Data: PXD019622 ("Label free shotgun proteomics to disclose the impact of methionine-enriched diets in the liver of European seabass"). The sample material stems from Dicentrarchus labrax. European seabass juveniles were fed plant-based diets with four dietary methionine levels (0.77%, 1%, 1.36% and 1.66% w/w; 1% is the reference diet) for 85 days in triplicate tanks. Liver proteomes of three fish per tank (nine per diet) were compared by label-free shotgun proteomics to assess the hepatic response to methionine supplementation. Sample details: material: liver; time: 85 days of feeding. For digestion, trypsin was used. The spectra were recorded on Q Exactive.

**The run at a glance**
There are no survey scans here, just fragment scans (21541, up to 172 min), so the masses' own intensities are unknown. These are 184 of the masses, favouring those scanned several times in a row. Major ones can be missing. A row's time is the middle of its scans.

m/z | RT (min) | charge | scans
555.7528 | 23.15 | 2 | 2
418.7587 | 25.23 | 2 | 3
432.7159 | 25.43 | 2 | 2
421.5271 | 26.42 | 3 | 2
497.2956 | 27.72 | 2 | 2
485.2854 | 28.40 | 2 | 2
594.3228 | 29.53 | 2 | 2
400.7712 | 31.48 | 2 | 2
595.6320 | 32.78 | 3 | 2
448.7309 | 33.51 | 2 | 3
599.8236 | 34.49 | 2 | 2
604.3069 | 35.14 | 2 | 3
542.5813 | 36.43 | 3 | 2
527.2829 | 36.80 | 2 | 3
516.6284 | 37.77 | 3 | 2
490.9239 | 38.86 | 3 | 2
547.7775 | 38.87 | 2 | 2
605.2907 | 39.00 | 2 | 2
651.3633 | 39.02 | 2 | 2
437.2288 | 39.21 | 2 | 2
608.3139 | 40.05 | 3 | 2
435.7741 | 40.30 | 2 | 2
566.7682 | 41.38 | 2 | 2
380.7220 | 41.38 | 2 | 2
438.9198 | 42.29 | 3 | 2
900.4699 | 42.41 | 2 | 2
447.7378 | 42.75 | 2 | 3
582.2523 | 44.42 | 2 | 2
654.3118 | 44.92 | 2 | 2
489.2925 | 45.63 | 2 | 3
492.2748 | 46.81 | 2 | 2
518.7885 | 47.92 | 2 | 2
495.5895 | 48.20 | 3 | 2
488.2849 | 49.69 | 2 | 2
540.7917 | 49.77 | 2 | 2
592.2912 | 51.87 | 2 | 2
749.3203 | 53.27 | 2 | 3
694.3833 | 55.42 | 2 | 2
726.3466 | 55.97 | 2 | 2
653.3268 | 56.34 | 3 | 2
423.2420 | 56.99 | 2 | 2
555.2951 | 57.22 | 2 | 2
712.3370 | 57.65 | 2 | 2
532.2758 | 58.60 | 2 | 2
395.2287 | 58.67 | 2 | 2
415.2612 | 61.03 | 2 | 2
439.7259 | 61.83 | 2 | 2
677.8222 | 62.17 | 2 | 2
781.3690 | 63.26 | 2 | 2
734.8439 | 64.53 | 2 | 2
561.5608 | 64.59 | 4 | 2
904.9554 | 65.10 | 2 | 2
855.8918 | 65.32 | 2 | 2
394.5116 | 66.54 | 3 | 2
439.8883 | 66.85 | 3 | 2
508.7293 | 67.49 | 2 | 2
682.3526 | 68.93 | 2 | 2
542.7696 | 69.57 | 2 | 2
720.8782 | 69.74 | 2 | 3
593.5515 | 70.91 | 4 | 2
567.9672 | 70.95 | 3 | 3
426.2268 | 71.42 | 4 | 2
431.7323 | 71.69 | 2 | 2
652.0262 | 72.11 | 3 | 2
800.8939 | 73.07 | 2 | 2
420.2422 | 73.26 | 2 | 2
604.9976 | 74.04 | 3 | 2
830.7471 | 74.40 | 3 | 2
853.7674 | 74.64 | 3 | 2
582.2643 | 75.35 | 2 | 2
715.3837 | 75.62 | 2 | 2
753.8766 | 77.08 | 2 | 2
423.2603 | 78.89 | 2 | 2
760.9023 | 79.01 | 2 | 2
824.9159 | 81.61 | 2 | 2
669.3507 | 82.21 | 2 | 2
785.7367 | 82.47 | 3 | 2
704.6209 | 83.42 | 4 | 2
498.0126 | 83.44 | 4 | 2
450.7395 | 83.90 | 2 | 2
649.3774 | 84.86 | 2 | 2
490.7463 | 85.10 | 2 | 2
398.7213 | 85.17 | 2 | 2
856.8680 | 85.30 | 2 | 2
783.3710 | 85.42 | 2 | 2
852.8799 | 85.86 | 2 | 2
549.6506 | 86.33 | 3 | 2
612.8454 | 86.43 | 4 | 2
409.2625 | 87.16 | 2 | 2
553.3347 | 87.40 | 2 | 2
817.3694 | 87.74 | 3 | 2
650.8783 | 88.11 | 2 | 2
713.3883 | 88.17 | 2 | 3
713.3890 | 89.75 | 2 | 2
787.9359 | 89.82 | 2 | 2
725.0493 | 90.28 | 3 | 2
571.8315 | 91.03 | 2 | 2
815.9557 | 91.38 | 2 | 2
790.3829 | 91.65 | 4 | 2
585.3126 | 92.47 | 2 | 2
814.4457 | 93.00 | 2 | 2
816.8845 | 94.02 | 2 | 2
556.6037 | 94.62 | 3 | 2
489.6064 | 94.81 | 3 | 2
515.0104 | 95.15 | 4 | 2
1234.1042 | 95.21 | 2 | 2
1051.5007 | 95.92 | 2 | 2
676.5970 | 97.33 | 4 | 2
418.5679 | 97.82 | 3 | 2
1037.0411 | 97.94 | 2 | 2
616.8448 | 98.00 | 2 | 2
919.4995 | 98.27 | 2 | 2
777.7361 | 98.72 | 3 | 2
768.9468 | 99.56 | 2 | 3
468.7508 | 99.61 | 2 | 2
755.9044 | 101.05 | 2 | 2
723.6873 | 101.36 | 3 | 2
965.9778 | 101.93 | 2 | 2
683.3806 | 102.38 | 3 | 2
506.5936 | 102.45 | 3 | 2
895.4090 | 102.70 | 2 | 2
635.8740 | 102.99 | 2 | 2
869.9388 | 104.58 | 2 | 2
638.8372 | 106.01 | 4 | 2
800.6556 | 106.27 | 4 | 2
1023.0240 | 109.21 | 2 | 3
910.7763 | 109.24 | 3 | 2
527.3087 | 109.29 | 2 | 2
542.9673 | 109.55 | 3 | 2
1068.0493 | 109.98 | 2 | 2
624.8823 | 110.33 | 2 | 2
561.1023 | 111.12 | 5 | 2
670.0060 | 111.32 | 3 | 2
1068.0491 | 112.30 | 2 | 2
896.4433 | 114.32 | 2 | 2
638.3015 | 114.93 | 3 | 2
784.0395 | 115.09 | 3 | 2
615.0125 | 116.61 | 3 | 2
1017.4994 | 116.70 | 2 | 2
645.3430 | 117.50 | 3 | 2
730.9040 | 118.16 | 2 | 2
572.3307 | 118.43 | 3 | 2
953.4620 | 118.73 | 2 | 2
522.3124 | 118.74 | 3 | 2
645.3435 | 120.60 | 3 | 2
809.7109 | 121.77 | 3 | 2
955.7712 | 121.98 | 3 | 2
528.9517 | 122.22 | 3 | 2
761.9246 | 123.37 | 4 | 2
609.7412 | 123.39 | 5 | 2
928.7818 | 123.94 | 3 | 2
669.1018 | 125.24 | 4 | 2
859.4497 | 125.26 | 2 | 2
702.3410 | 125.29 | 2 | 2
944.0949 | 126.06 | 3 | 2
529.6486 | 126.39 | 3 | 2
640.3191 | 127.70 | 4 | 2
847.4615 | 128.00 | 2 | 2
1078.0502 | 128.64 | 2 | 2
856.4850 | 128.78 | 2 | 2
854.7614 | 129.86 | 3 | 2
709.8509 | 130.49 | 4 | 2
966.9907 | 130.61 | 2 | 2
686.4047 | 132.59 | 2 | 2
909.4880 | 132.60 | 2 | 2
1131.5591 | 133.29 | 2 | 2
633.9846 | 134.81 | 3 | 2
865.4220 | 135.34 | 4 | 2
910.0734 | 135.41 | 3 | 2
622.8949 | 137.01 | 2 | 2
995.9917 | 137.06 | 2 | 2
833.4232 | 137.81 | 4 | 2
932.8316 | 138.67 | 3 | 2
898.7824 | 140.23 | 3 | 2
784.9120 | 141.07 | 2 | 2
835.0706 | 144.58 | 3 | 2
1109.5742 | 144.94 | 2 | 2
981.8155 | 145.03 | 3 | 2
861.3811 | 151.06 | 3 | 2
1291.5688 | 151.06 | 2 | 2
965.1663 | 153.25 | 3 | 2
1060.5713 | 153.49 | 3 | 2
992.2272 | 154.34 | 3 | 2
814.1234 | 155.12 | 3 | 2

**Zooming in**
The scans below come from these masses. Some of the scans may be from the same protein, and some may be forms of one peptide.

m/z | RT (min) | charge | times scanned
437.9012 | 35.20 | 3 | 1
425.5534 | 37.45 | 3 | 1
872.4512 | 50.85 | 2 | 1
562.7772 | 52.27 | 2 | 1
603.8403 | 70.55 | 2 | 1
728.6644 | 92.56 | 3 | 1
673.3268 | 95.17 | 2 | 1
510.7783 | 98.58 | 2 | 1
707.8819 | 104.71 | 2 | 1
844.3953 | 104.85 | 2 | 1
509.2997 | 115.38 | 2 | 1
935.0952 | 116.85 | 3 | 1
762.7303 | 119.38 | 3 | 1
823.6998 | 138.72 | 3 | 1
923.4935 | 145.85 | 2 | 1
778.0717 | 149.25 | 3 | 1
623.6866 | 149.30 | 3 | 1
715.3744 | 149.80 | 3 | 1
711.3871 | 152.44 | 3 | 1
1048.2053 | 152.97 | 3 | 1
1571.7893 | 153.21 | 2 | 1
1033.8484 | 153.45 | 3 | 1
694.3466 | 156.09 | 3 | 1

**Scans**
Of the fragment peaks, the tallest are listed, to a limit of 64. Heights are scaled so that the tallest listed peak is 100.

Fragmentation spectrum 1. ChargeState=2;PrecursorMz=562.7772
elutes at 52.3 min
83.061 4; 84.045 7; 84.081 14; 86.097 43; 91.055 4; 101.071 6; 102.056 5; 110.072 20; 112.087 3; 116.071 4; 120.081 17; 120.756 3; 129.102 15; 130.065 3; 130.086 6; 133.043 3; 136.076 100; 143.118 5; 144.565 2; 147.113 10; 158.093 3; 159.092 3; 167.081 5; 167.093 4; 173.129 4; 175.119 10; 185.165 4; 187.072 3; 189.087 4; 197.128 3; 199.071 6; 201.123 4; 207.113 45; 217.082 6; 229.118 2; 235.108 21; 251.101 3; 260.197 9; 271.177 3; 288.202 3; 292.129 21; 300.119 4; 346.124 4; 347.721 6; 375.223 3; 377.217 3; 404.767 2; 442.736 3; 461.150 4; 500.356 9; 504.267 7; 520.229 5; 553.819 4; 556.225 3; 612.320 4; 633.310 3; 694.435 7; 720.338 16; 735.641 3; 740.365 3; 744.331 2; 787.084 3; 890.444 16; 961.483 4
Peak annotations:
| m/z | ion |
|---|---|
| 84.05 | imm E-H2O |
| 84.08 | imm K-NH3 |
| 86.10 | imm L/I |
| 102.06 | imm E |
| 129.10 | y1-H2O |
| 130.09 | y1-NH3 |
| 136.08 | imm Y |
| 147.11 | y1 |
| 173.13 | LS-CO internal |
| 189.09 | SE-CO internal |
| 199.07 | SE-H2O internal |
| 201.12 | LS internal |
| 207.11 | a2 |
| 217.08 | SE internal |
| 229.12 | DL internal |
| 235.11 | b2 |
| 260.20 | y2 |
| 292.13 | b3 |
| 346.12 | SEE internal |
| 375.22 | y3 |
| 461.15 | SEED internal |
| 504.27 | y4 |
| 633.31 | y5 |
| 720.34 | y6 |
| 890.44 | y8 |
| 961.48 | y9 |
Likeliest peptide: YAGLSEEDLK, very strong
From: NAD kinase 2, mitochondrial (nadk2, A0A8P4GBN0)

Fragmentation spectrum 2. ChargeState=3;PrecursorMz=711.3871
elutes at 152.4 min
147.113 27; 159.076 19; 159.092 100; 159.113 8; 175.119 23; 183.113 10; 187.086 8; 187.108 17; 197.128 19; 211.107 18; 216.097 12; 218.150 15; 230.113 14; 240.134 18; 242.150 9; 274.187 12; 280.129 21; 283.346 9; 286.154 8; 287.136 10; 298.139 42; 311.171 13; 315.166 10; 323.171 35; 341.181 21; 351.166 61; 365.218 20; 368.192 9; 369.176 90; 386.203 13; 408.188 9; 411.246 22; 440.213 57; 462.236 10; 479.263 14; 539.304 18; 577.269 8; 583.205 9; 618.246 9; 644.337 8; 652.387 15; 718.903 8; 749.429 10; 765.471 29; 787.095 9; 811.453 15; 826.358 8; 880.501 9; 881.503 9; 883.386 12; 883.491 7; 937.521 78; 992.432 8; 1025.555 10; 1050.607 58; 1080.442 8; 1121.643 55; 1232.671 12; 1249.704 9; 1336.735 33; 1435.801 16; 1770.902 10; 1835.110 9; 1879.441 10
Peak annotations:
| m/z | ion |
|---|---|
| 159.08 | SA internal |
| 159.11 | VS-CO internal |
| 175.12 | y1 |
| 183.11 | a2 |
| 187.11 | VS internal |
| 211.11 | b2 |
| 216.10 | SQ internal |
| 230.11 | SAA internal |
| 242.15 | LQ internal |
| 274.19 | y2 |
| 280.13 | b3-H2O |
| 287.14 | SQA internal |
| 298.14 | b3 |
| 315.17 | VSQ internal |
| 341.18 | a4 |
| 351.17 | b4-H2O |
| 369.18 | b4 |
| 386.20 | VSQA internal |
| 411.25 | y3 |
| 440.21 | b5 |
| 539.30 | y4 |
| 652.39 | y5 |
| 765.47 | y6 |
| 811.45 | y15++ |
| 880.50 | y7 |
| 881.50 | y7 M+1 |
| 937.52 | y8 |
| 1050.61 | y9 |
| 1121.64 | y10 |
| 1232.67 | y11-NH3 |
| 1249.70 | y11 |
| 1336.74 | y12 |
| 1435.80 | y13 |
Likeliest peptide: [Gln->pyro-Glu]-QVSAAASVVSQALGDLLQHVR, very strong
From: Talin 2a (tln2a, A0A8C4IQ23)

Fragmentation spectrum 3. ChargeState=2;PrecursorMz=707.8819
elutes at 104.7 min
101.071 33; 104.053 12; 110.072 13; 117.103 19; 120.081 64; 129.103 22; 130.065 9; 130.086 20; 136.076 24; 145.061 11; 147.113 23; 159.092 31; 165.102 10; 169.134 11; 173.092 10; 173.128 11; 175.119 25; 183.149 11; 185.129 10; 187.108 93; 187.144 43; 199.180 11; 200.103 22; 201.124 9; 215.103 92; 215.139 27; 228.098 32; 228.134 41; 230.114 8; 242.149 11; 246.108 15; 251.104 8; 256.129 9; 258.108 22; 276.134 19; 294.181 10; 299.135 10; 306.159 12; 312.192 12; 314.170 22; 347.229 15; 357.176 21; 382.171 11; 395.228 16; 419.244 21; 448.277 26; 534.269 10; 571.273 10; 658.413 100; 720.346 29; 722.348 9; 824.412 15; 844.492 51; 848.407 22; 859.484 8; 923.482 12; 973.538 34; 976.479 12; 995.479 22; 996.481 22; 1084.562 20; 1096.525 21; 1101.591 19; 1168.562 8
Peak annotations:
| m/z | ion |
|---|---|
| 101.07 | imm Q |
| 129.10 | y1-H2O |
| 130.09 | y1-NH3 |
| 147.11 | y1 |
| 159.09 | imm W |
| 187.11 | a2 |
| 215.10 | b2 |
| 294.18 | PLT-H2O internal |
| 312.19 | PLT internal |
| 314.17 | b3 |
| 347.23 | y3 |
| 357.18 | VQE internal |
| 448.28 | y4 |
| 571.27 | b5 |
| 658.41 | y6 |
| 844.49 | y7 |
| 973.54 | y8 |
| 1084.56 | y9-NH3 |
| 1101.59 | y9 |
Likeliest peptide: DVVQEWPLTTVK, very strong
From: Talin 2a (tln2a, A0A8C4IQ23)
Likely co-fragmented peptide: SGTATFQWDIMR, charge 2, m/z 706.84; its peaks: b2 145.06, y1 175.12, b3 246.11, y2 306.16, y3 419.24, y4 534.27, y5 720.35, y6 848.41, y7 995.48, y8 1096.53

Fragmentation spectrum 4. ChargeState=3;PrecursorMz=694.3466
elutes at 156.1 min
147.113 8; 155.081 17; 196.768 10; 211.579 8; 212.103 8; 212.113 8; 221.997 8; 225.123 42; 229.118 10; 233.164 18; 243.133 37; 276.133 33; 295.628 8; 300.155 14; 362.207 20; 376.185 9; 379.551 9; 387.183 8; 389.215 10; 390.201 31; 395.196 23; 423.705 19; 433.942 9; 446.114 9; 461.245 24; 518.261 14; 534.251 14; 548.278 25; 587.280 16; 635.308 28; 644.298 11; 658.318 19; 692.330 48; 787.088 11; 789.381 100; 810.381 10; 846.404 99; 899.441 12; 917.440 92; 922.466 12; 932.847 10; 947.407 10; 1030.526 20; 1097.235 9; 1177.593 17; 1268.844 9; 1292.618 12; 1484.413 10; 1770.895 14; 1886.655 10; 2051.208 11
Peak annotations:
| m/z | ion |
|---|---|
| 155.08 | GP internal |
| 212.10 | GPG internal |
| 225.12 | b2-H2O |
| 229.12 | LD internal |
| 243.13 | b2 |
| 276.13 | FQ internal |
| 300.16 | ALD internal |
| 362.21 | a3 |
| 376.19 | LDF internal |
| 387.18 | SALD internal |
| 389.22 | LFQ internal |
| 390.20 | b3 |
| 395.20 | y9++ |
| 423.71 | y10++ |
| 461.25 | y5 |
| 518.26 | b4 |
| 548.28 | y6 |
| 587.28 | b5-H2O |
| 635.31 | y7 |
| 658.32 | b6-H2O |
| 692.33 | y8 |
| 789.38 | y9 |
| 846.40 | y10 |
| 917.44 | y11 |
| 1030.53 | y12 |
| 1177.59 | y13 |
| 1292.62 | y14 |
Likeliest peptide: [Acetyl]-SLFQSALDFLAGPGSSGAASR, very strong
From: Cyclin-G-associated kinase (gak, A0A8P4G3Q3)

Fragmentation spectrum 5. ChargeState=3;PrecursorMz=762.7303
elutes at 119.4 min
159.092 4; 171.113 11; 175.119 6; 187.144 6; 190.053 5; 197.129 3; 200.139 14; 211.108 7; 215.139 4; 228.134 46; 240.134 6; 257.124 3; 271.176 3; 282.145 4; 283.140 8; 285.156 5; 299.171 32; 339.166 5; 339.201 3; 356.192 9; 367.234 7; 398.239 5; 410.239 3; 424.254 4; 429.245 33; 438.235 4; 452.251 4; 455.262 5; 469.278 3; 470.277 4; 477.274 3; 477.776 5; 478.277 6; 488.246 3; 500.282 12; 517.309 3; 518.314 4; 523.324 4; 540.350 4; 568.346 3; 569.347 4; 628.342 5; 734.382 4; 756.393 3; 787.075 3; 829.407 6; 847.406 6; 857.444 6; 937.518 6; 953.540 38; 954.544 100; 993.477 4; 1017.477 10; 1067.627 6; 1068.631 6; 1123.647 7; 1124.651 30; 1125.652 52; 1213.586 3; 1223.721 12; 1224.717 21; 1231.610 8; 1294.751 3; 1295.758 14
Peak annotations:
| m/z | ion |
|---|---|
| 171.11 | b2 |
| 429.25 | y4 |
| 500.28 | y5 |
| 628.34 | y6 |
| 756.39 | y7 |
| 829.41 | b8 |
| 857.44 | y8 |
| 1017.48 | y9 |
| 1231.61 | y11 |
Likeliest peptide: AVTDSINQLITLC[Carbamidomethyl]TQQAPGQK, strong
From: Talin 2a (tln2a, A0A8C4IQ23)

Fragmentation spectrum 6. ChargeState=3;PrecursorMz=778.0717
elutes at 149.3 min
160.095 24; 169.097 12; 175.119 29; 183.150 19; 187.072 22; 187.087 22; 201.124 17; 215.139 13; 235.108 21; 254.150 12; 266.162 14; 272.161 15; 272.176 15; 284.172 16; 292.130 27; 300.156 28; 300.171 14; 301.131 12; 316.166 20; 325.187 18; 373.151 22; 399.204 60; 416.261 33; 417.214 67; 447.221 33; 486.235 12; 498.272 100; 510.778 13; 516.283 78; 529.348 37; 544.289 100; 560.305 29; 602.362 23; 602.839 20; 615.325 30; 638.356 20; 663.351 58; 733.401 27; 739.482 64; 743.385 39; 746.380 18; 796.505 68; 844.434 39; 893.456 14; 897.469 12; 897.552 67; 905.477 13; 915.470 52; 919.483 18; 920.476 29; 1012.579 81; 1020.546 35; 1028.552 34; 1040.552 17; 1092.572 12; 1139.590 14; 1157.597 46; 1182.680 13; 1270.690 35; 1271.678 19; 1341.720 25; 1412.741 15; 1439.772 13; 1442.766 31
Peak annotations:
| m/z | ion |
|---|---|
| 187.07 | b2 |
| 266.16 | y2-H2O |
| 272.16 | a3 |
| 284.17 | y2 |
| 292.13 | SFG internal |
| 300.16 | b3 |
| 486.24 | b4 |
| 544.29 | y4 |
| 615.33 | y5 |
| 743.39 | y7 |
| 844.43 | y8 |
| 915.47 | y9 |
| 1028.55 | y10 |
| 1139.59 | y11-H2O |
| 1157.60 | y11 |
| 1270.69 | y12 |
| 1341.72 | y13 |
| 1442.77 | y14 |
Likeliest peptide: ADIWSFGITAIELATGAAPYHK, very strong
From: non-specific serine/threonine protein kinase (A0A8C4NXI9)

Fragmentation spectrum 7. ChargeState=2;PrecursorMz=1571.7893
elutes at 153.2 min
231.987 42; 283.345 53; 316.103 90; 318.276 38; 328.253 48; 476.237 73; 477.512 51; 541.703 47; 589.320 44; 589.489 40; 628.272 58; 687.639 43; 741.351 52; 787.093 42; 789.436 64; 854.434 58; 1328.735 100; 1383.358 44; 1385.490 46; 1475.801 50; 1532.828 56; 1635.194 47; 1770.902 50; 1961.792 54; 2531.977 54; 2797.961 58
Peak annotations:
| m/z | ion |
|---|---|
| 476.24 | y4 |
| 589.32 | y5 |
| 628.27 | PGDTAW internal |
| 789.44 | y7 |
| 1328.74 | y12 |
| 1475.80 | y13 |
| 1532.83 | y14 |
Likeliest peptide: TIPGDTAWLLYDTYGFPLDLTSLIAEEK, weak
From: Alanine--tRNA ligase (AARS, A0A8P4FW16), if the peptide is right

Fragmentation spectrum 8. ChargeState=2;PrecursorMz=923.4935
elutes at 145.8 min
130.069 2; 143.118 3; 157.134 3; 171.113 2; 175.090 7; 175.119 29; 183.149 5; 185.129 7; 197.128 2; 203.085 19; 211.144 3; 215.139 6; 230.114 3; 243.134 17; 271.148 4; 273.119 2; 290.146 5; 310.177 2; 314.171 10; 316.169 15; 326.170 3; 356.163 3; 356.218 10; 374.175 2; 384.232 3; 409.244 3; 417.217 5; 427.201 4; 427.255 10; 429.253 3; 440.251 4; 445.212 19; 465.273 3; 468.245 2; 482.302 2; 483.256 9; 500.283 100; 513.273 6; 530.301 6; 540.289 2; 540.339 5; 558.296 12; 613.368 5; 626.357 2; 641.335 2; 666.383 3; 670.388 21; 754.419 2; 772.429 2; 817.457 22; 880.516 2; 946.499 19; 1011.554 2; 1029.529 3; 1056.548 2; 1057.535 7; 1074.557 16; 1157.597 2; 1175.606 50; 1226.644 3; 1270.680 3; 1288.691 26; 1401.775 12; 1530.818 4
Peak annotations:
| m/z | ion |
|---|---|
| 143.12 | GI-CO internal |
| 157.13 | AL-CO internal |
| 171.11 | GI internal |
| 175.09 | a2 |
| 175.12 | y1 |
| 183.15 | IP-CO internal |
| 185.13 | AL internal |
| 197.13 | LT-H2O internal |
| 203.09 | b2 |
| 211.14 | IP internal |
| 215.14 | LT internal |
| 230.11 | TQ internal |
| 243.13 | LE internal |
| 273.12 | y2-NH3 |
| 290.15 | y2 |
| 314.17 | ALE internal |
| 316.17 | b3 |
| 326.17 | PID internal |
| 356.22 | LEL internal |
| 417.22 | a4 |
| 427.20 | b4-H2O |
| 427.26 | ALEL internal |
| 445.21 | b4 |
| 483.26 | y4-NH3 |
| 500.28 | y4 |
| 530.30 | a5 |
| 540.29 | b5-H2O |
| 558.30 | b5 |
| 613.37 | y5 |
| 670.39 | y6 |
| 754.42 | b7-H2O |
| 772.43 | b7 |
| 817.46 | y7 |
| 946.50 | y8 |
| 1029.53 | b9 |
| 1056.55 | y9-H2O |
| 1057.54 | y9-NH3 |
| 1074.56 | y9 |
| 1157.60 | y10-H2O |
| 1175.61 | y10 |
| 1270.68 | y11-H2O |
| 1288.69 | y11 |
| 1401.78 | y12 |
| 1530.82 | y13 |
Likeliest peptide: MALELLTQEFGIPIDR, very strong
From: Alanine--tRNA ligase (AARS, A0A8P4FW16)

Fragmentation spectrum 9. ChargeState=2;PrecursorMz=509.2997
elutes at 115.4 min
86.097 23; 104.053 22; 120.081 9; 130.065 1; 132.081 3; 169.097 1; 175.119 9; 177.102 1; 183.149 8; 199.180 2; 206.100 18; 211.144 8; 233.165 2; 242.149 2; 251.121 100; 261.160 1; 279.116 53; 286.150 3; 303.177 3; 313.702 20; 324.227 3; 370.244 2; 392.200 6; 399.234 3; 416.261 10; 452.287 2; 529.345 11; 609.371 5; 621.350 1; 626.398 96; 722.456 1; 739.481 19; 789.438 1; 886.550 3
Peak annotations:
| m/z | ion |
|---|---|
| 86.10 | imm L/I |
| 104.05 | imm M |
| 120.08 | imm F |
| 175.12 | y1 |
| 183.15 | LP-CO internal |
| 211.14 | LP internal |
| 233.17 | FL-CO internal |
| 242.15 | LQ internal |
| 251.12 | a2 |
| 261.16 | FL internal |
| 279.12 | b2 |
| 286.15 | y2-NH3 |
| 303.18 | y2 |
| 313.70 | y5++ |
| 324.23 | LPL internal |
| 370.24 | y6++ |
| 392.20 | b3 |
| 399.23 | y3-NH3 |
| 416.26 | y3 |
| 452.29 | PLLQ internal |
| 529.35 | y4 |
| 609.37 | y5-NH3 |
| 626.40 | y5 |
| 722.46 | y6-NH3 |
| 739.48 | y6 |
| 886.55 | y7 |
Likeliest peptide: MFLPLLQR, very strong
From: C-factor (zgc:158868, A0A8P4FXY7)

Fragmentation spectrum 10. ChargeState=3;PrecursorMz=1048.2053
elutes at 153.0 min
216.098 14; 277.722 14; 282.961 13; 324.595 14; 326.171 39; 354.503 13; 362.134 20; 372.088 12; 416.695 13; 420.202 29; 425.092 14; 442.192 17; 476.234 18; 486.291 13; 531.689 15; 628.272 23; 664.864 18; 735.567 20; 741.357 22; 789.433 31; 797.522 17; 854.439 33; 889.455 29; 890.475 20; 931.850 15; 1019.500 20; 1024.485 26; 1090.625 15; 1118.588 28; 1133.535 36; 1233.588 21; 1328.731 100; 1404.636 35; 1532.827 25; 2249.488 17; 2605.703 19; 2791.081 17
Peak annotations:
| m/z | ion |
|---|---|
| 326.17 | PLD internal |
| 442.19 | PGDTA internal |
| 476.23 | y4 |
| 628.27 | PGDTAW internal |
| 664.86 | y12++ |
| 789.43 | y7 |
| 890.48 | y8 |
| 1118.59 | y10 |
| 1328.73 | y12 |
| 1532.83 | y14 |
Likeliest peptide: TIPGDTAWLLYDTYGFPLDLTSLIAEEK, weak
From: Alanine--tRNA ligase (AARS, A0A8P4FW16), if the peptide is right

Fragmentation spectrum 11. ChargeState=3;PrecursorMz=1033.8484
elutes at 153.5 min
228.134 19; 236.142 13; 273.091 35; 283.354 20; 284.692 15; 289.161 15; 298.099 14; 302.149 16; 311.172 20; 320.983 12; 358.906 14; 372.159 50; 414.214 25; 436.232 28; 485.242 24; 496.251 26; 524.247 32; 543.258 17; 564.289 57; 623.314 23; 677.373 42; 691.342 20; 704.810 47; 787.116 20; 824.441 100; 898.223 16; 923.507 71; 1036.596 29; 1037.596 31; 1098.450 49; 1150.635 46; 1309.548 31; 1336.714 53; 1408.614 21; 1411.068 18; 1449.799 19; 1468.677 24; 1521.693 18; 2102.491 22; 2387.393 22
Peak annotations:
| m/z | ion |
|---|---|
| 228.13 | NL internal |
| 289.16 | y2 |
| 311.17 | PNV internal |
| 414.21 | IWN internal |
| 436.23 | y3 |
| 496.25 | a5 |
| 524.25 | b5 |
| 543.26 | EIWN internal |
| 564.29 | y4 |
| 623.31 | b6 |
| 677.37 | y5 |
| 704.81 | b13++ |
| 824.44 | y6 |
| 923.51 | y7 |
| 1036.60 | y8 |
| 1037.60 | y8 M+1 |
| 1098.45 | b10 |
| 1150.64 | y9 |
| 1309.55 | b12 |
| 1336.71 | y10 |
| 1408.61 | b13 |
| 1449.80 | y11 |
| 1521.69 | b14 |
Likeliest peptide: DASHLVNMDDPNVLEIWNLVFIQFNR, very strong
From: Alanine--tRNA ligase (AARS, A0A8P4FW16)

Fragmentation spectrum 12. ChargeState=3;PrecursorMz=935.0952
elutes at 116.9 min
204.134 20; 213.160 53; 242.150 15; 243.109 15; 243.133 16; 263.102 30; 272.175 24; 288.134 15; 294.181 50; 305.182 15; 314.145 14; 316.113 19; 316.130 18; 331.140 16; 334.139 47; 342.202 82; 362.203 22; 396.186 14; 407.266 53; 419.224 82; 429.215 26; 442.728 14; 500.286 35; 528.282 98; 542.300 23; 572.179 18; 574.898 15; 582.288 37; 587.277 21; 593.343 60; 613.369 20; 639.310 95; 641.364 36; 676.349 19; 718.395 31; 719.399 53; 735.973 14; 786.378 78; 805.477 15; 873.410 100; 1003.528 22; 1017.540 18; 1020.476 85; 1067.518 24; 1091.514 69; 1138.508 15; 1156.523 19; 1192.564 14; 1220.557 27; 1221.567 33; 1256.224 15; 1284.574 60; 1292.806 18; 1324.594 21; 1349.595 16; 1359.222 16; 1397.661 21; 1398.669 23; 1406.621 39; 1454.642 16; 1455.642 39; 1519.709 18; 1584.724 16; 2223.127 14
Peak annotations:
| m/z | ion |
|---|---|
| 204.13 | y2 |
| 242.15 | QL internal |
| 305.18 | y3 |
| 316.11 | GEE internal |
| 331.14 | GWS internal |
| 362.20 | y4 |
| 419.22 | y5 |
| 582.29 | y6 |
| 639.31 | y7 |
| 786.38 | y8 |
| 873.41 | y9 |
| 1020.48 | y10 |
| 1091.51 | y11 |
| 1138.51 | b10-H2O |
| 1156.52 | b10 |
| 1220.56 | y12 |
| 1221.57 | y12 M+1 |
| 1284.57 | b11 |
| 1349.60 | y13 |
| 1397.66 | b12 |
| 1398.67 | b12 M+1 |
| 1406.62 | y14 |
| 1519.71 | y15 |
Likeliest peptide: IGWSLNHC[Carbamidomethyl]STQLGEEAFSFGYGGTGK, very strong
From: Heterogeneous nuclear ribonucleoprotein U-like 1 (hnrnpul1, A0A8P4KHD6)

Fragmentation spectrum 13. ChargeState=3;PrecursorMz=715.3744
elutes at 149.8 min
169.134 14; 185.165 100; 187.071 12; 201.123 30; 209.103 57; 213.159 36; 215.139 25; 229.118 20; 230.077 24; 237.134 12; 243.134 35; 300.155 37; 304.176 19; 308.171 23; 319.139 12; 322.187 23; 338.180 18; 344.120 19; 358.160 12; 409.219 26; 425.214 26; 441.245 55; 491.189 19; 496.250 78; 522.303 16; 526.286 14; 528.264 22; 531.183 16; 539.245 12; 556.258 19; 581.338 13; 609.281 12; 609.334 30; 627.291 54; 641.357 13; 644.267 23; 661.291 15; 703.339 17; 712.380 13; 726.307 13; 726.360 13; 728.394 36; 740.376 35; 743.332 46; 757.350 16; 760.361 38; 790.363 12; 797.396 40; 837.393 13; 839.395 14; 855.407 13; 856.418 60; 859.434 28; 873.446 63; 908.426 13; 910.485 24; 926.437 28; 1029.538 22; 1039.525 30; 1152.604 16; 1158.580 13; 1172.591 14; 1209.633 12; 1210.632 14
Peak annotations: none made
Likeliest peptide: unknown

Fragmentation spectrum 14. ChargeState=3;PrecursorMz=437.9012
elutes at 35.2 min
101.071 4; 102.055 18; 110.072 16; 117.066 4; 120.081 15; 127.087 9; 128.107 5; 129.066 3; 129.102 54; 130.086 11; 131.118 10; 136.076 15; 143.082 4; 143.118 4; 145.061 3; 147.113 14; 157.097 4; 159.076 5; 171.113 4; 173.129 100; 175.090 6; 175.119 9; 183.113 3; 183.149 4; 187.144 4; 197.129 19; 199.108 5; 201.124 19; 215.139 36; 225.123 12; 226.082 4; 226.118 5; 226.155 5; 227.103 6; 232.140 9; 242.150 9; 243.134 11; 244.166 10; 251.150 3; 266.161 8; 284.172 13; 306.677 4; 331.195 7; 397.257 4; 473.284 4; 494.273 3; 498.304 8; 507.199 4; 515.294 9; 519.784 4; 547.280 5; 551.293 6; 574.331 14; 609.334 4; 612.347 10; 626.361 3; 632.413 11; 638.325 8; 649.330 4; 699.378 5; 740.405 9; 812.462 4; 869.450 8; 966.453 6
Peak annotations:
| m/z | ion |
|---|---|
| 101.07 | imm Q |
| 102.06 | imm E |
| 110.07 | imm H |
| 129.10 | y1-H2O |
| 130.09 | y1-NH3 |
| 147.11 | y1 |
| 173.13 | a2 |
| 183.11 | b2-H2O |
| 201.12 | b2 |
| 266.16 | y2-H2O |
| 284.17 | y2 |
| 397.26 | y3 |
| 498.30 | y4 |
| 547.28 | y9-H2O++ |
| 609.33 | y5-NH3 |
| 626.36 | y5 |
| 740.41 | y6 |
| 869.45 | y7 |
Likeliest peptide: SLELENQTLHK, very strong
From: Eukaryotic translation elongation factor 1 delta a (guanine nucleotide exchange protein) (eef1da, A0A8C4HKS0)

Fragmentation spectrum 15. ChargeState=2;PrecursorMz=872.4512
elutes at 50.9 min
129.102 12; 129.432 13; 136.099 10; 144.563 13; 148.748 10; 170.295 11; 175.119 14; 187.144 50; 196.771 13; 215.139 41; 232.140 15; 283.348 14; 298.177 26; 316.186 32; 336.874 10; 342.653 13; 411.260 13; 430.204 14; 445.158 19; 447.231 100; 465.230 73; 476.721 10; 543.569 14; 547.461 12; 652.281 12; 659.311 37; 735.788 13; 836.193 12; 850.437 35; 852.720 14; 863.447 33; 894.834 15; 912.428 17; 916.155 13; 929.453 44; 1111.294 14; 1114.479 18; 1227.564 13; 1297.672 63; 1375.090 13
Peak annotations:
| m/z | ion |
|---|---|
| 175.12 | y1 |
| 187.14 | a2 |
| 215.14 | b2 |
| 232.14 | y2 |
| 298.18 | b3-H2O |
| 316.19 | b3 |
| 411.26 | b4-H2O |
| 430.20 | y4-NH3 |
| 447.23 | y4 |
| 465.23 | y9++ |
| 659.31 | y6 |
| 863.45 | parent-H2O++ |
| 912.43 | y9-NH3 |
| 929.45 | y9 |
| 1114.48 | y11-NH3 |
| 1227.56 | y12-NH3 |
| 1297.67 | b13 |
Likeliest peptide: TITIALSDGGRPDNTGR, strong
From: Alanine--tRNA ligase (AARS, A0A8P4FW16)

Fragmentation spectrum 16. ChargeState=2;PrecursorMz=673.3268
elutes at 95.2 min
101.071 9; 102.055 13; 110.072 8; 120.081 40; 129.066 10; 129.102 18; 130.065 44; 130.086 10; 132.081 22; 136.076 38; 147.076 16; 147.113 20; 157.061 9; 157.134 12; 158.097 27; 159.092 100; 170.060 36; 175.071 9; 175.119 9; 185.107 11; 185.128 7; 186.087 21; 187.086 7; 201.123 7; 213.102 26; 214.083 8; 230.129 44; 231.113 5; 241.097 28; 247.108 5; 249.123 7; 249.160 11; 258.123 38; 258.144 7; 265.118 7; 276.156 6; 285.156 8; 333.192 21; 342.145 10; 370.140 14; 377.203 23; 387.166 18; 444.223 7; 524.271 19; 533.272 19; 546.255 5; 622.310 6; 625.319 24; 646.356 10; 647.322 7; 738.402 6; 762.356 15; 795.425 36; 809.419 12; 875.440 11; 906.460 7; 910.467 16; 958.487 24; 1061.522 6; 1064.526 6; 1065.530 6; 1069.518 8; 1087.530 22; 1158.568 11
Peak annotations:
| m/z | ion |
|---|---|
| 102.06 | imm E |
| 120.08 | imm F |
| 129.10 | y1-H2O |
| 130.09 | y1-NH3 |
| 136.08 | imm Y |
| 147.08 | a2 |
| 147.11 | y1 |
| 157.06 | b2-H2O |
| 159.09 | imm W |
| 175.07 | b2 |
| 214.08 | b3-H2O |
| 333.19 | y2 |
| 444.22 | y3-H2O |
| 533.27 | y4 |
| 646.36 | y5 |
| 809.42 | y6 |
| 910.47 | y7 |
Likeliest peptide: SSGGFTYIAEWK, very strong
From: alpha-1,2-Mannosidase (man1a1, A0A8P4KGP2)
Likely co-fragmented peptide: WAEYGLTFTEK, charge 2, m/z 672.83; its peaks: b2 258.12, y2 276.16, y3 377.20, b3 387.17, y4 524.27, y5 625.32, y6 738.40, y7 795.43, y8 958.49, y9 1087.53, y10 1158.57

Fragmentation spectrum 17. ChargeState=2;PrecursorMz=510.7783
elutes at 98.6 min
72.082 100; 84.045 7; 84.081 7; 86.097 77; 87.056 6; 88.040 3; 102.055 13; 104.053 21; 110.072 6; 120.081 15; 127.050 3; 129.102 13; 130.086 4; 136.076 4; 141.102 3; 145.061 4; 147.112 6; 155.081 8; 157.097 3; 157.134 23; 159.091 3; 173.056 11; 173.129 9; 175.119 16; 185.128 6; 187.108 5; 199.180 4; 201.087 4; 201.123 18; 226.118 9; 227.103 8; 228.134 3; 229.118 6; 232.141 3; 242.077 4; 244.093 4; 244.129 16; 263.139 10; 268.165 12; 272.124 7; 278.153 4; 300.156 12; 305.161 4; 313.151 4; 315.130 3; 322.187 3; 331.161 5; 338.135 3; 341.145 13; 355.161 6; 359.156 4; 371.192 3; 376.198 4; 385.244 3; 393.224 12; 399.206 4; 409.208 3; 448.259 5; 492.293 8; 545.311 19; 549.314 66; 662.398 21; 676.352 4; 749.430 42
Peak annotations:
| m/z | ion |
|---|---|
| 72.08 | imm V |
| 86.10 | imm L/I |
| 88.04 | a1 |
| 120.08 | imm F |
| 129.10 | GV-CO internal |
| 145.06 | a2 |
| 157.10 | GV internal |
| 173.06 | b2 |
| 173.13 | SL-CO internal |
| 175.12 | y1 |
| 187.11 | VS internal |
| 201.12 | SL internal |
| 228.13 | GVA internal |
| 244.13 | a3 |
| 272.12 | b3 |
| 305.16 | y2-NH3 |
| 322.19 | y2 |
| 331.16 | a4 |
| 341.15 | b4-H2O |
| 359.16 | b4 |
| 376.20 | y3-NH3 |
| 393.22 | y3 |
| 492.29 | y4 |
| 549.31 | y5 |
| 662.40 | y6 |
| 749.43 | y7 |
Likeliest peptide: N[Deamidated]GVSLGVAFR, very strong
From: Heterogeneous nuclear ribonucleoprotein U-like 1 (hnrnpul1, A0A8P4KHD6)

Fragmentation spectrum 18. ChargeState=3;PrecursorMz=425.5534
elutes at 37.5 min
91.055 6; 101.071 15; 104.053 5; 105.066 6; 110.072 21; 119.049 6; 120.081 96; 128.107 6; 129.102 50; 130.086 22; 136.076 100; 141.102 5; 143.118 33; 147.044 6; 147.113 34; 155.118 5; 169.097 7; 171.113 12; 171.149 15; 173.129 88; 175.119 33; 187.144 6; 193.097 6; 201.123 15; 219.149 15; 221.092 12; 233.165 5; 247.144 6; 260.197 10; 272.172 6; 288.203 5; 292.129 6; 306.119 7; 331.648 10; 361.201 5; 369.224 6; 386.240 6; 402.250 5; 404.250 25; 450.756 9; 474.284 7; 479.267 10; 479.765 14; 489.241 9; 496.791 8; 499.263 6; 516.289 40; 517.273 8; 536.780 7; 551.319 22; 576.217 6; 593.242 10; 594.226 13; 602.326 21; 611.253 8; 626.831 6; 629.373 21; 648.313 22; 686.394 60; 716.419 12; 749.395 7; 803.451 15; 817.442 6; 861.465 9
Peak annotations:
| m/z | ion |
|---|---|
| 101.07 | a1 |
| 110.07 | imm H |
| 120.08 | imm F |
| 129.10 | y1-H2O |
| 130.09 | y1-NH3 |
| 147.11 | y1 |
| 260.20 | y2 |
| 292.13 | FGS internal |
| 306.12 | b3-NH3 |
| 386.24 | y4-H2O |
| 404.25 | y4 |
| 536.78 | y10-NH3++ |
| 551.32 | y5 |
| 593.24 | b6-H2O |
| 594.23 | b6-NH3 |
| 611.25 | b6 |
Likeliest peptide: QGHSSNLFGSIK, strong
From: alpha-1,2-Mannosidase (man1a1, A0A8P4KGP2)

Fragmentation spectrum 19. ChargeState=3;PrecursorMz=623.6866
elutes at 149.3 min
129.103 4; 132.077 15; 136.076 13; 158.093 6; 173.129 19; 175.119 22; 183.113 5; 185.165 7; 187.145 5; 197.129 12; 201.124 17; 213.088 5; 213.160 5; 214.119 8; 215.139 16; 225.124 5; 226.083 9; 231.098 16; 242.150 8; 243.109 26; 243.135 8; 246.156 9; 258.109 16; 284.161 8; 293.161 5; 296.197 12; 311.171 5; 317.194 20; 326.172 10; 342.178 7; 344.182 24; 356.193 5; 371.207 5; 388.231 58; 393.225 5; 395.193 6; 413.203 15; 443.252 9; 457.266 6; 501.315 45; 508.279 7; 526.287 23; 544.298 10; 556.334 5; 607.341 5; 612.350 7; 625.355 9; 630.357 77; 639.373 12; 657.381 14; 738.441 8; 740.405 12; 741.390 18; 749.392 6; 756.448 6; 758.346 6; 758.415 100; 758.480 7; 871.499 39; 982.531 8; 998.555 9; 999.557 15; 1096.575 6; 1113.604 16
Peak annotations:
| m/z | ion |
|---|---|
| 158.09 | y1-NH3 |
| 173.13 | a2 |
| 175.12 | y1 |
| 183.11 | b2-H2O |
| 185.17 | LV-CO internal |
| 187.15 | IT-CO internal |
| 197.13 | IT-H2O internal |
| 201.12 | b2 |
| 213.09 | TE-H2O internal |
| 213.16 | LV internal |
| 214.12 | VN internal |
| 215.14 | IT internal |
| 225.12 | EL-H2O internal |
| 231.10 | TE internal |
| 242.15 | QL internal |
| 243.11 | NQ internal |
| 243.14 | EL internal |
| 246.16 | y2 |
| 258.11 | QE internal |
| 296.20 | b3-H2O |
| 317.19 | y3 |
| 326.17 | ITE-H2O internal |
| 342.18 | VNQ internal |
| 344.18 | ITE internal |
| 356.19 | NQL internal |
| 371.21 | y4-NH3 |
| 388.23 | y4 |
| 443.25 | TELV internal |
| 457.27 | ITEL internal |
| 501.32 | y5 |
| 526.29 | b5-H2O |
| 544.30 | b5 |
| 612.35 | y6-H2O |
| 630.36 | y6 |
| 639.37 | b6-H2O |
| 657.38 | b6 |
| 738.44 | b7-H2O |
| 740.41 | y7-H2O |
| 741.39 | y7-NH3 |
| 756.45 | b7 |
| 758.42 | y7 |
| 871.50 | y8 |
| 982.53 | y9-NH3 |
| 998.56 | b9 |
| 999.56 | y9 |
| 1096.58 | y10-NH3 |
| 1113.60 | y10 |
Likeliest peptide: LSITELVNQLQEIAAAR, very strong
From: Cyclin-G-associated kinase (gak, A0A8P4G3Q3)

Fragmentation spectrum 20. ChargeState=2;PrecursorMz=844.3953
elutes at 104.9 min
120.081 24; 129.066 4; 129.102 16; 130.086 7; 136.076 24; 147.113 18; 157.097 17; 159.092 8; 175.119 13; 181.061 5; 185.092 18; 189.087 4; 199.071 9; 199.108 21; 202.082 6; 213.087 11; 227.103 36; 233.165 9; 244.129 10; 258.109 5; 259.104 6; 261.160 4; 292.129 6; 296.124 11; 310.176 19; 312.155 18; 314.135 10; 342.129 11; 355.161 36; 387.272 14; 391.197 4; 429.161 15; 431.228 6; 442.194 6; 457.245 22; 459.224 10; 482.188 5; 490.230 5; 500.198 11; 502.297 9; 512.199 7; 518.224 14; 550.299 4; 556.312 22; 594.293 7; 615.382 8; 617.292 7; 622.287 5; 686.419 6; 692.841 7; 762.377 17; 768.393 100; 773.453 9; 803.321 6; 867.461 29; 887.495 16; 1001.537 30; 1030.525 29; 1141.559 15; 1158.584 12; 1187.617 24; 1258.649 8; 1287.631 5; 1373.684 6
Peak annotations:
| m/z | ion |
|---|---|
| 120.08 | imm F |
| 129.10 | y1-H2O |
| 130.09 | y1-NH3 |
| 136.08 | imm Y |
| 147.11 | y1 |
| 157.10 | SP-CO internal |
| 185.09 | SP internal |
| 189.09 | a2 |
| 199.07 | b2-H2O |
| 199.11 | PE-CO internal |
| 213.09 | PD internal |
| 227.10 | PE internal |
| 258.11 | EQ internal |
| 292.13 | QY internal |
| 296.12 | SPE-H2O internal |
| 310.18 | y2 |
| 312.16 | VPD internal |
| 314.14 | SPE internal |
| 355.16 | PEQ internal |
| 391.20 | QYV internal |
| 442.19 | SPEQ internal |
| 457.25 | y3 |
| 459.22 | PDVF internal |
| 512.20 | b5-H2O |
| 518.22 | PEQY internal |
| 556.31 | y4 |
| 617.29 | PEQYV internal |
| 622.29 | PDVFY internal |
| 692.84 | y11++ |
| 768.39 | y6 |
| 803.32 | b7-H2O |
| 867.46 | y7 |
| 1030.53 | y8 |
| 1141.56 | y9-NH3 |
| 1158.58 | y9 |
| 1287.63 | y10 |
Likeliest peptide: ESSPEQYVPDVFYK, very strong
From: Nuclear protein localization protein 4 homolog (nploc4, A0A8P4FZC7)

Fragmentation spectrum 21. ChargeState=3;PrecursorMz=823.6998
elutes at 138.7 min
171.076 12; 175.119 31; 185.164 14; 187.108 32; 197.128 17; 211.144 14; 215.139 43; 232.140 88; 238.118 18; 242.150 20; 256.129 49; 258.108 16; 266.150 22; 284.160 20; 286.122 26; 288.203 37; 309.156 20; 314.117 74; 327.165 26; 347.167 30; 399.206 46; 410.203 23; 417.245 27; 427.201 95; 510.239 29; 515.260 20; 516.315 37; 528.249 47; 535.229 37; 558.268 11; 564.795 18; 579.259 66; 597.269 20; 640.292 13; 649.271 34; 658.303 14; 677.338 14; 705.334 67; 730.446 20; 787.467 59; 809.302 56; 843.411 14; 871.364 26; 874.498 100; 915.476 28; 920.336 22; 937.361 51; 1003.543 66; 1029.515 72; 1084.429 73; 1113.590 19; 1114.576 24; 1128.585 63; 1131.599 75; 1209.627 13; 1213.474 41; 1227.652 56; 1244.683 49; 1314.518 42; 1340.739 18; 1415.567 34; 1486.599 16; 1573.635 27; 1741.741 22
Peak annotations:
| m/z | ion |
|---|---|
| 175.12 | y1 |
| 232.14 | y2 |
| 238.12 | PAS-H2O internal |
| 256.13 | PAS internal |
| 286.12 | a3 |
| 314.12 | b3 |
| 327.17 | PASA internal |
| 347.17 | y3 |
| 399.21 | a4 |
| 427.20 | b4 |
| 510.24 | b5-H2O |
| 528.25 | b5 |
| 535.23 | y5 |
| 597.27 | b6-H2O |
| 649.27 | y6 |
| 809.30 | y7 |
| 871.36 | y16++ |
| 920.34 | y8-NH3 |
| 937.36 | y8 |
| 1084.43 | y9 |
| 1213.47 | y10 |
| 1314.52 | y11 |
| 1415.57 | y12 |
| 1486.60 | y13 |
| 1573.64 | y14 |
Likeliest peptide: C[Pyro-carbamidomethyl]AVITSIPASATTEFQC[Carbamidomethyl]NGMDGR, moderate
From: Fucose binding lectin (B5AXH0), if the peptide is right

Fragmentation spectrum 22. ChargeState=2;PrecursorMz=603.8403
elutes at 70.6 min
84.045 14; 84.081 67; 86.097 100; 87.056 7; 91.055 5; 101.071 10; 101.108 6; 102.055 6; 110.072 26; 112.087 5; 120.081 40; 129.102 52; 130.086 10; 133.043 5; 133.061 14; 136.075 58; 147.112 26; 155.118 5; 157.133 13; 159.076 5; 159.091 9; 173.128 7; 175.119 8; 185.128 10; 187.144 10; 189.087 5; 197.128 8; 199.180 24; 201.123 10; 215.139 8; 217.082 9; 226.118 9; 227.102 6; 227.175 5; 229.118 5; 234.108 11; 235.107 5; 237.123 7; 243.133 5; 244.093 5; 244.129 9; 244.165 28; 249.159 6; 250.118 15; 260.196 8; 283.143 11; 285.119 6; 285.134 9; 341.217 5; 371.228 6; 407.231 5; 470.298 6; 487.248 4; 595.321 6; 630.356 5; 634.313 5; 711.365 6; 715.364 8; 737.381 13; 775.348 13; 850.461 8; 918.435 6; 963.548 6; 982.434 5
Peak annotations:
| m/z | ion |
|---|---|
| 84.05 | imm Q-NH3 |
| 84.08 | imm K-NH3 |
| 86.10 | imm L/I |
| 101.07 | imm Q |
| 101.11 | a1 |
| 120.08 | imm F |
| 129.10 | y1-H2O |
| 130.09 | y1-NH3 |
| 147.11 | y1 |
| 226.12 | b2-H2O |
| 227.10 | b2-NH3 |
| 244.13 | b2 |
| 260.20 | y2 |
| 371.23 | y3-NH3 |
| 470.30 | b4 |
| 595.32 | parent-NH3++ |
| 737.38 | y6 |
| 850.46 | y7 |
| 963.55 | y8 |
Likeliest peptide: KDILSFDQIK, very strong
From: Scaffold attachment factor B (safb, A0A8C4DMM4)

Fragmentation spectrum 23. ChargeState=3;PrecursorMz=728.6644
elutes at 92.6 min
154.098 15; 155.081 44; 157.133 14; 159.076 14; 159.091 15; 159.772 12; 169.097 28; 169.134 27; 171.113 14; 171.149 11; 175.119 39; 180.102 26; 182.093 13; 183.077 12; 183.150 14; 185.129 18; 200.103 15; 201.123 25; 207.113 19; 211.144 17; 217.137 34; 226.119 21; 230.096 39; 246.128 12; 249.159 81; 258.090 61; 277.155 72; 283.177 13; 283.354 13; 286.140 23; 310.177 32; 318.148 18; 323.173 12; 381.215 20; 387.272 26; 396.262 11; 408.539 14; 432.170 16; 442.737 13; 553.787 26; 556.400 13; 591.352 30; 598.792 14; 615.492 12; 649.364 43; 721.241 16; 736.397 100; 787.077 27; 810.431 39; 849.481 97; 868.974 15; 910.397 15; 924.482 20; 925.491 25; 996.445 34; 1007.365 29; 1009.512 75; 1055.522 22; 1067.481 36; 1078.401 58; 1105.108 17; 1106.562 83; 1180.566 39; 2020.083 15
Peak annotations:
| m/z | ion |
|---|---|
| 175.12 | y1 |
| 226.12 | GAP internal |
| 387.27 | y3 |
| 432.17 | b3 |
| 553.79 | y9++ |
| 649.36 | y5 |
| 721.24 | b5 |
| 736.40 | y6 |
| 849.48 | y7 |
| 1007.37 | b8 |
| 1009.51 | y8 |
| 1078.40 | b9 |
| 1106.56 | y9 |
Likeliest peptide: MYHEC[Carbamidomethyl]QTGAPC[Carbamidomethyl]LSFDVLR, strong
From: Glutamate-rich WD repeat-containing protein 1 (grwd1, A0A8C4DI60)

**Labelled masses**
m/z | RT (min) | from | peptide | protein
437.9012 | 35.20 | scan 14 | SLELENQTLHK | eef1da
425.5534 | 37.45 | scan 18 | QGHSSNLFGSIK | man1a1
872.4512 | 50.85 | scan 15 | TITIALSDGGRPDNTGR | AARS
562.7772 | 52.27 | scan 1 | YAGLSEEDLK | nadk2
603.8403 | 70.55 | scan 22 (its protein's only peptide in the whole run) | KDILSFDQIK | safb (rests on one peptide)
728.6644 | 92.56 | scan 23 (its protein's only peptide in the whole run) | MYHEC[Carbamidomethyl]QTGAPC[Carbamidomethyl]LSFDVLR | grwd1 (rests on one peptide)
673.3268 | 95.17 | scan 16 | SSGGFTYIAEWK | man1a1
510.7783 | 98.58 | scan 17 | N[Deamidated]GVSLGVAFR | hnrnpul1
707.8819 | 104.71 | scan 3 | DVVQEWPLTTVK | tln2a
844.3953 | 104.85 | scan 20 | ESSPEQYVPDVFYK | nploc4
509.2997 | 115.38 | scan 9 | MFLPLLQR | C-factor (A0A8P4FXY7)
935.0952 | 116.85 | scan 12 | IGWSLNHC[Carbamidomethyl]STQLGEEAFSFGYGGTGK | hnrnpul1
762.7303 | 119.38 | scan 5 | AVTDSINQLITLC[Carbamidomethyl]TQQAPGQK | tln2a
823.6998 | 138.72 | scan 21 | C[Pyro-carbamidomethyl]AVITSIPASATTEFQC[Carbamidomethyl]NGMDGR (uncertain) | Fucose binding lectin (B5AXH0), if the peptide is right
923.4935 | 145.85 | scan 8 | MALELLTQEFGIPIDR | AARS
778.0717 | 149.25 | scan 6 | ADIWSFGITAIELATGAAPYHK | non-specific serine/threonine protein kinase (A0A8C4NXI9)
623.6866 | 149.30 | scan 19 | LSITELVNQLQEIAAAR | gak
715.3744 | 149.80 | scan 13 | not assigned | -
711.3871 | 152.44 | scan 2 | [Gln->pyro-Glu]-QVSAAASVVSQALGDLLQHVR | tln2a
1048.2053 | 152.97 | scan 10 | TIPGDTAWLLYDTYGFPLDLTSLIAEEK (uncertain) | AARS, if the peptide is right
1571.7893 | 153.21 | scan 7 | TIPGDTAWLLYDTYGFPLDLTSLIAEEK (uncertain) | AARS, if the peptide is right
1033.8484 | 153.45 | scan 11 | DASHLVNMDDPNVLEIWNLVFIQFNR | AARS
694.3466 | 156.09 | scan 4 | [Acetyl]-SLFQSALDFLAGPGSSGAASR | gak

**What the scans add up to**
- Scans 2, 3 and 5: 3 peptides of Talin 2a (tln2a, A0A8C4IQ23). These scans cover residues 369-380, 789-809 and 1363-1383 of its 2562 residues.
- Scans 4 and 19: 2 peptides of Cyclin-G-associated kinase (gak, A0A8P4G3Q3). These scans cover residues 2-22 and 303-319 of its 1309 residues.
- Scans 8, 11 and 15: 3 peptides of Alanine--tRNA ligase (AARS, A0A8P4FW16). These scans cover residues 117-132, 199-224 and 304-320 of its 977 residues. Scans 7 and 10 may belong here too.
- Scans 12 and 17: 2 peptides of Heterogeneous nuclear ribonucleoprotein U-like 1 (hnrnpul1, A0A8P4KHD6). These scans cover residues 338-363 and 402-411 of its 869 residues.
- Scans 16 and 18: 2 peptides of alpha-1,2-Mannosidase (man1a1, A0A8P4KGP2). These scans cover residues 195-206 and 421-432 of its 622 residues.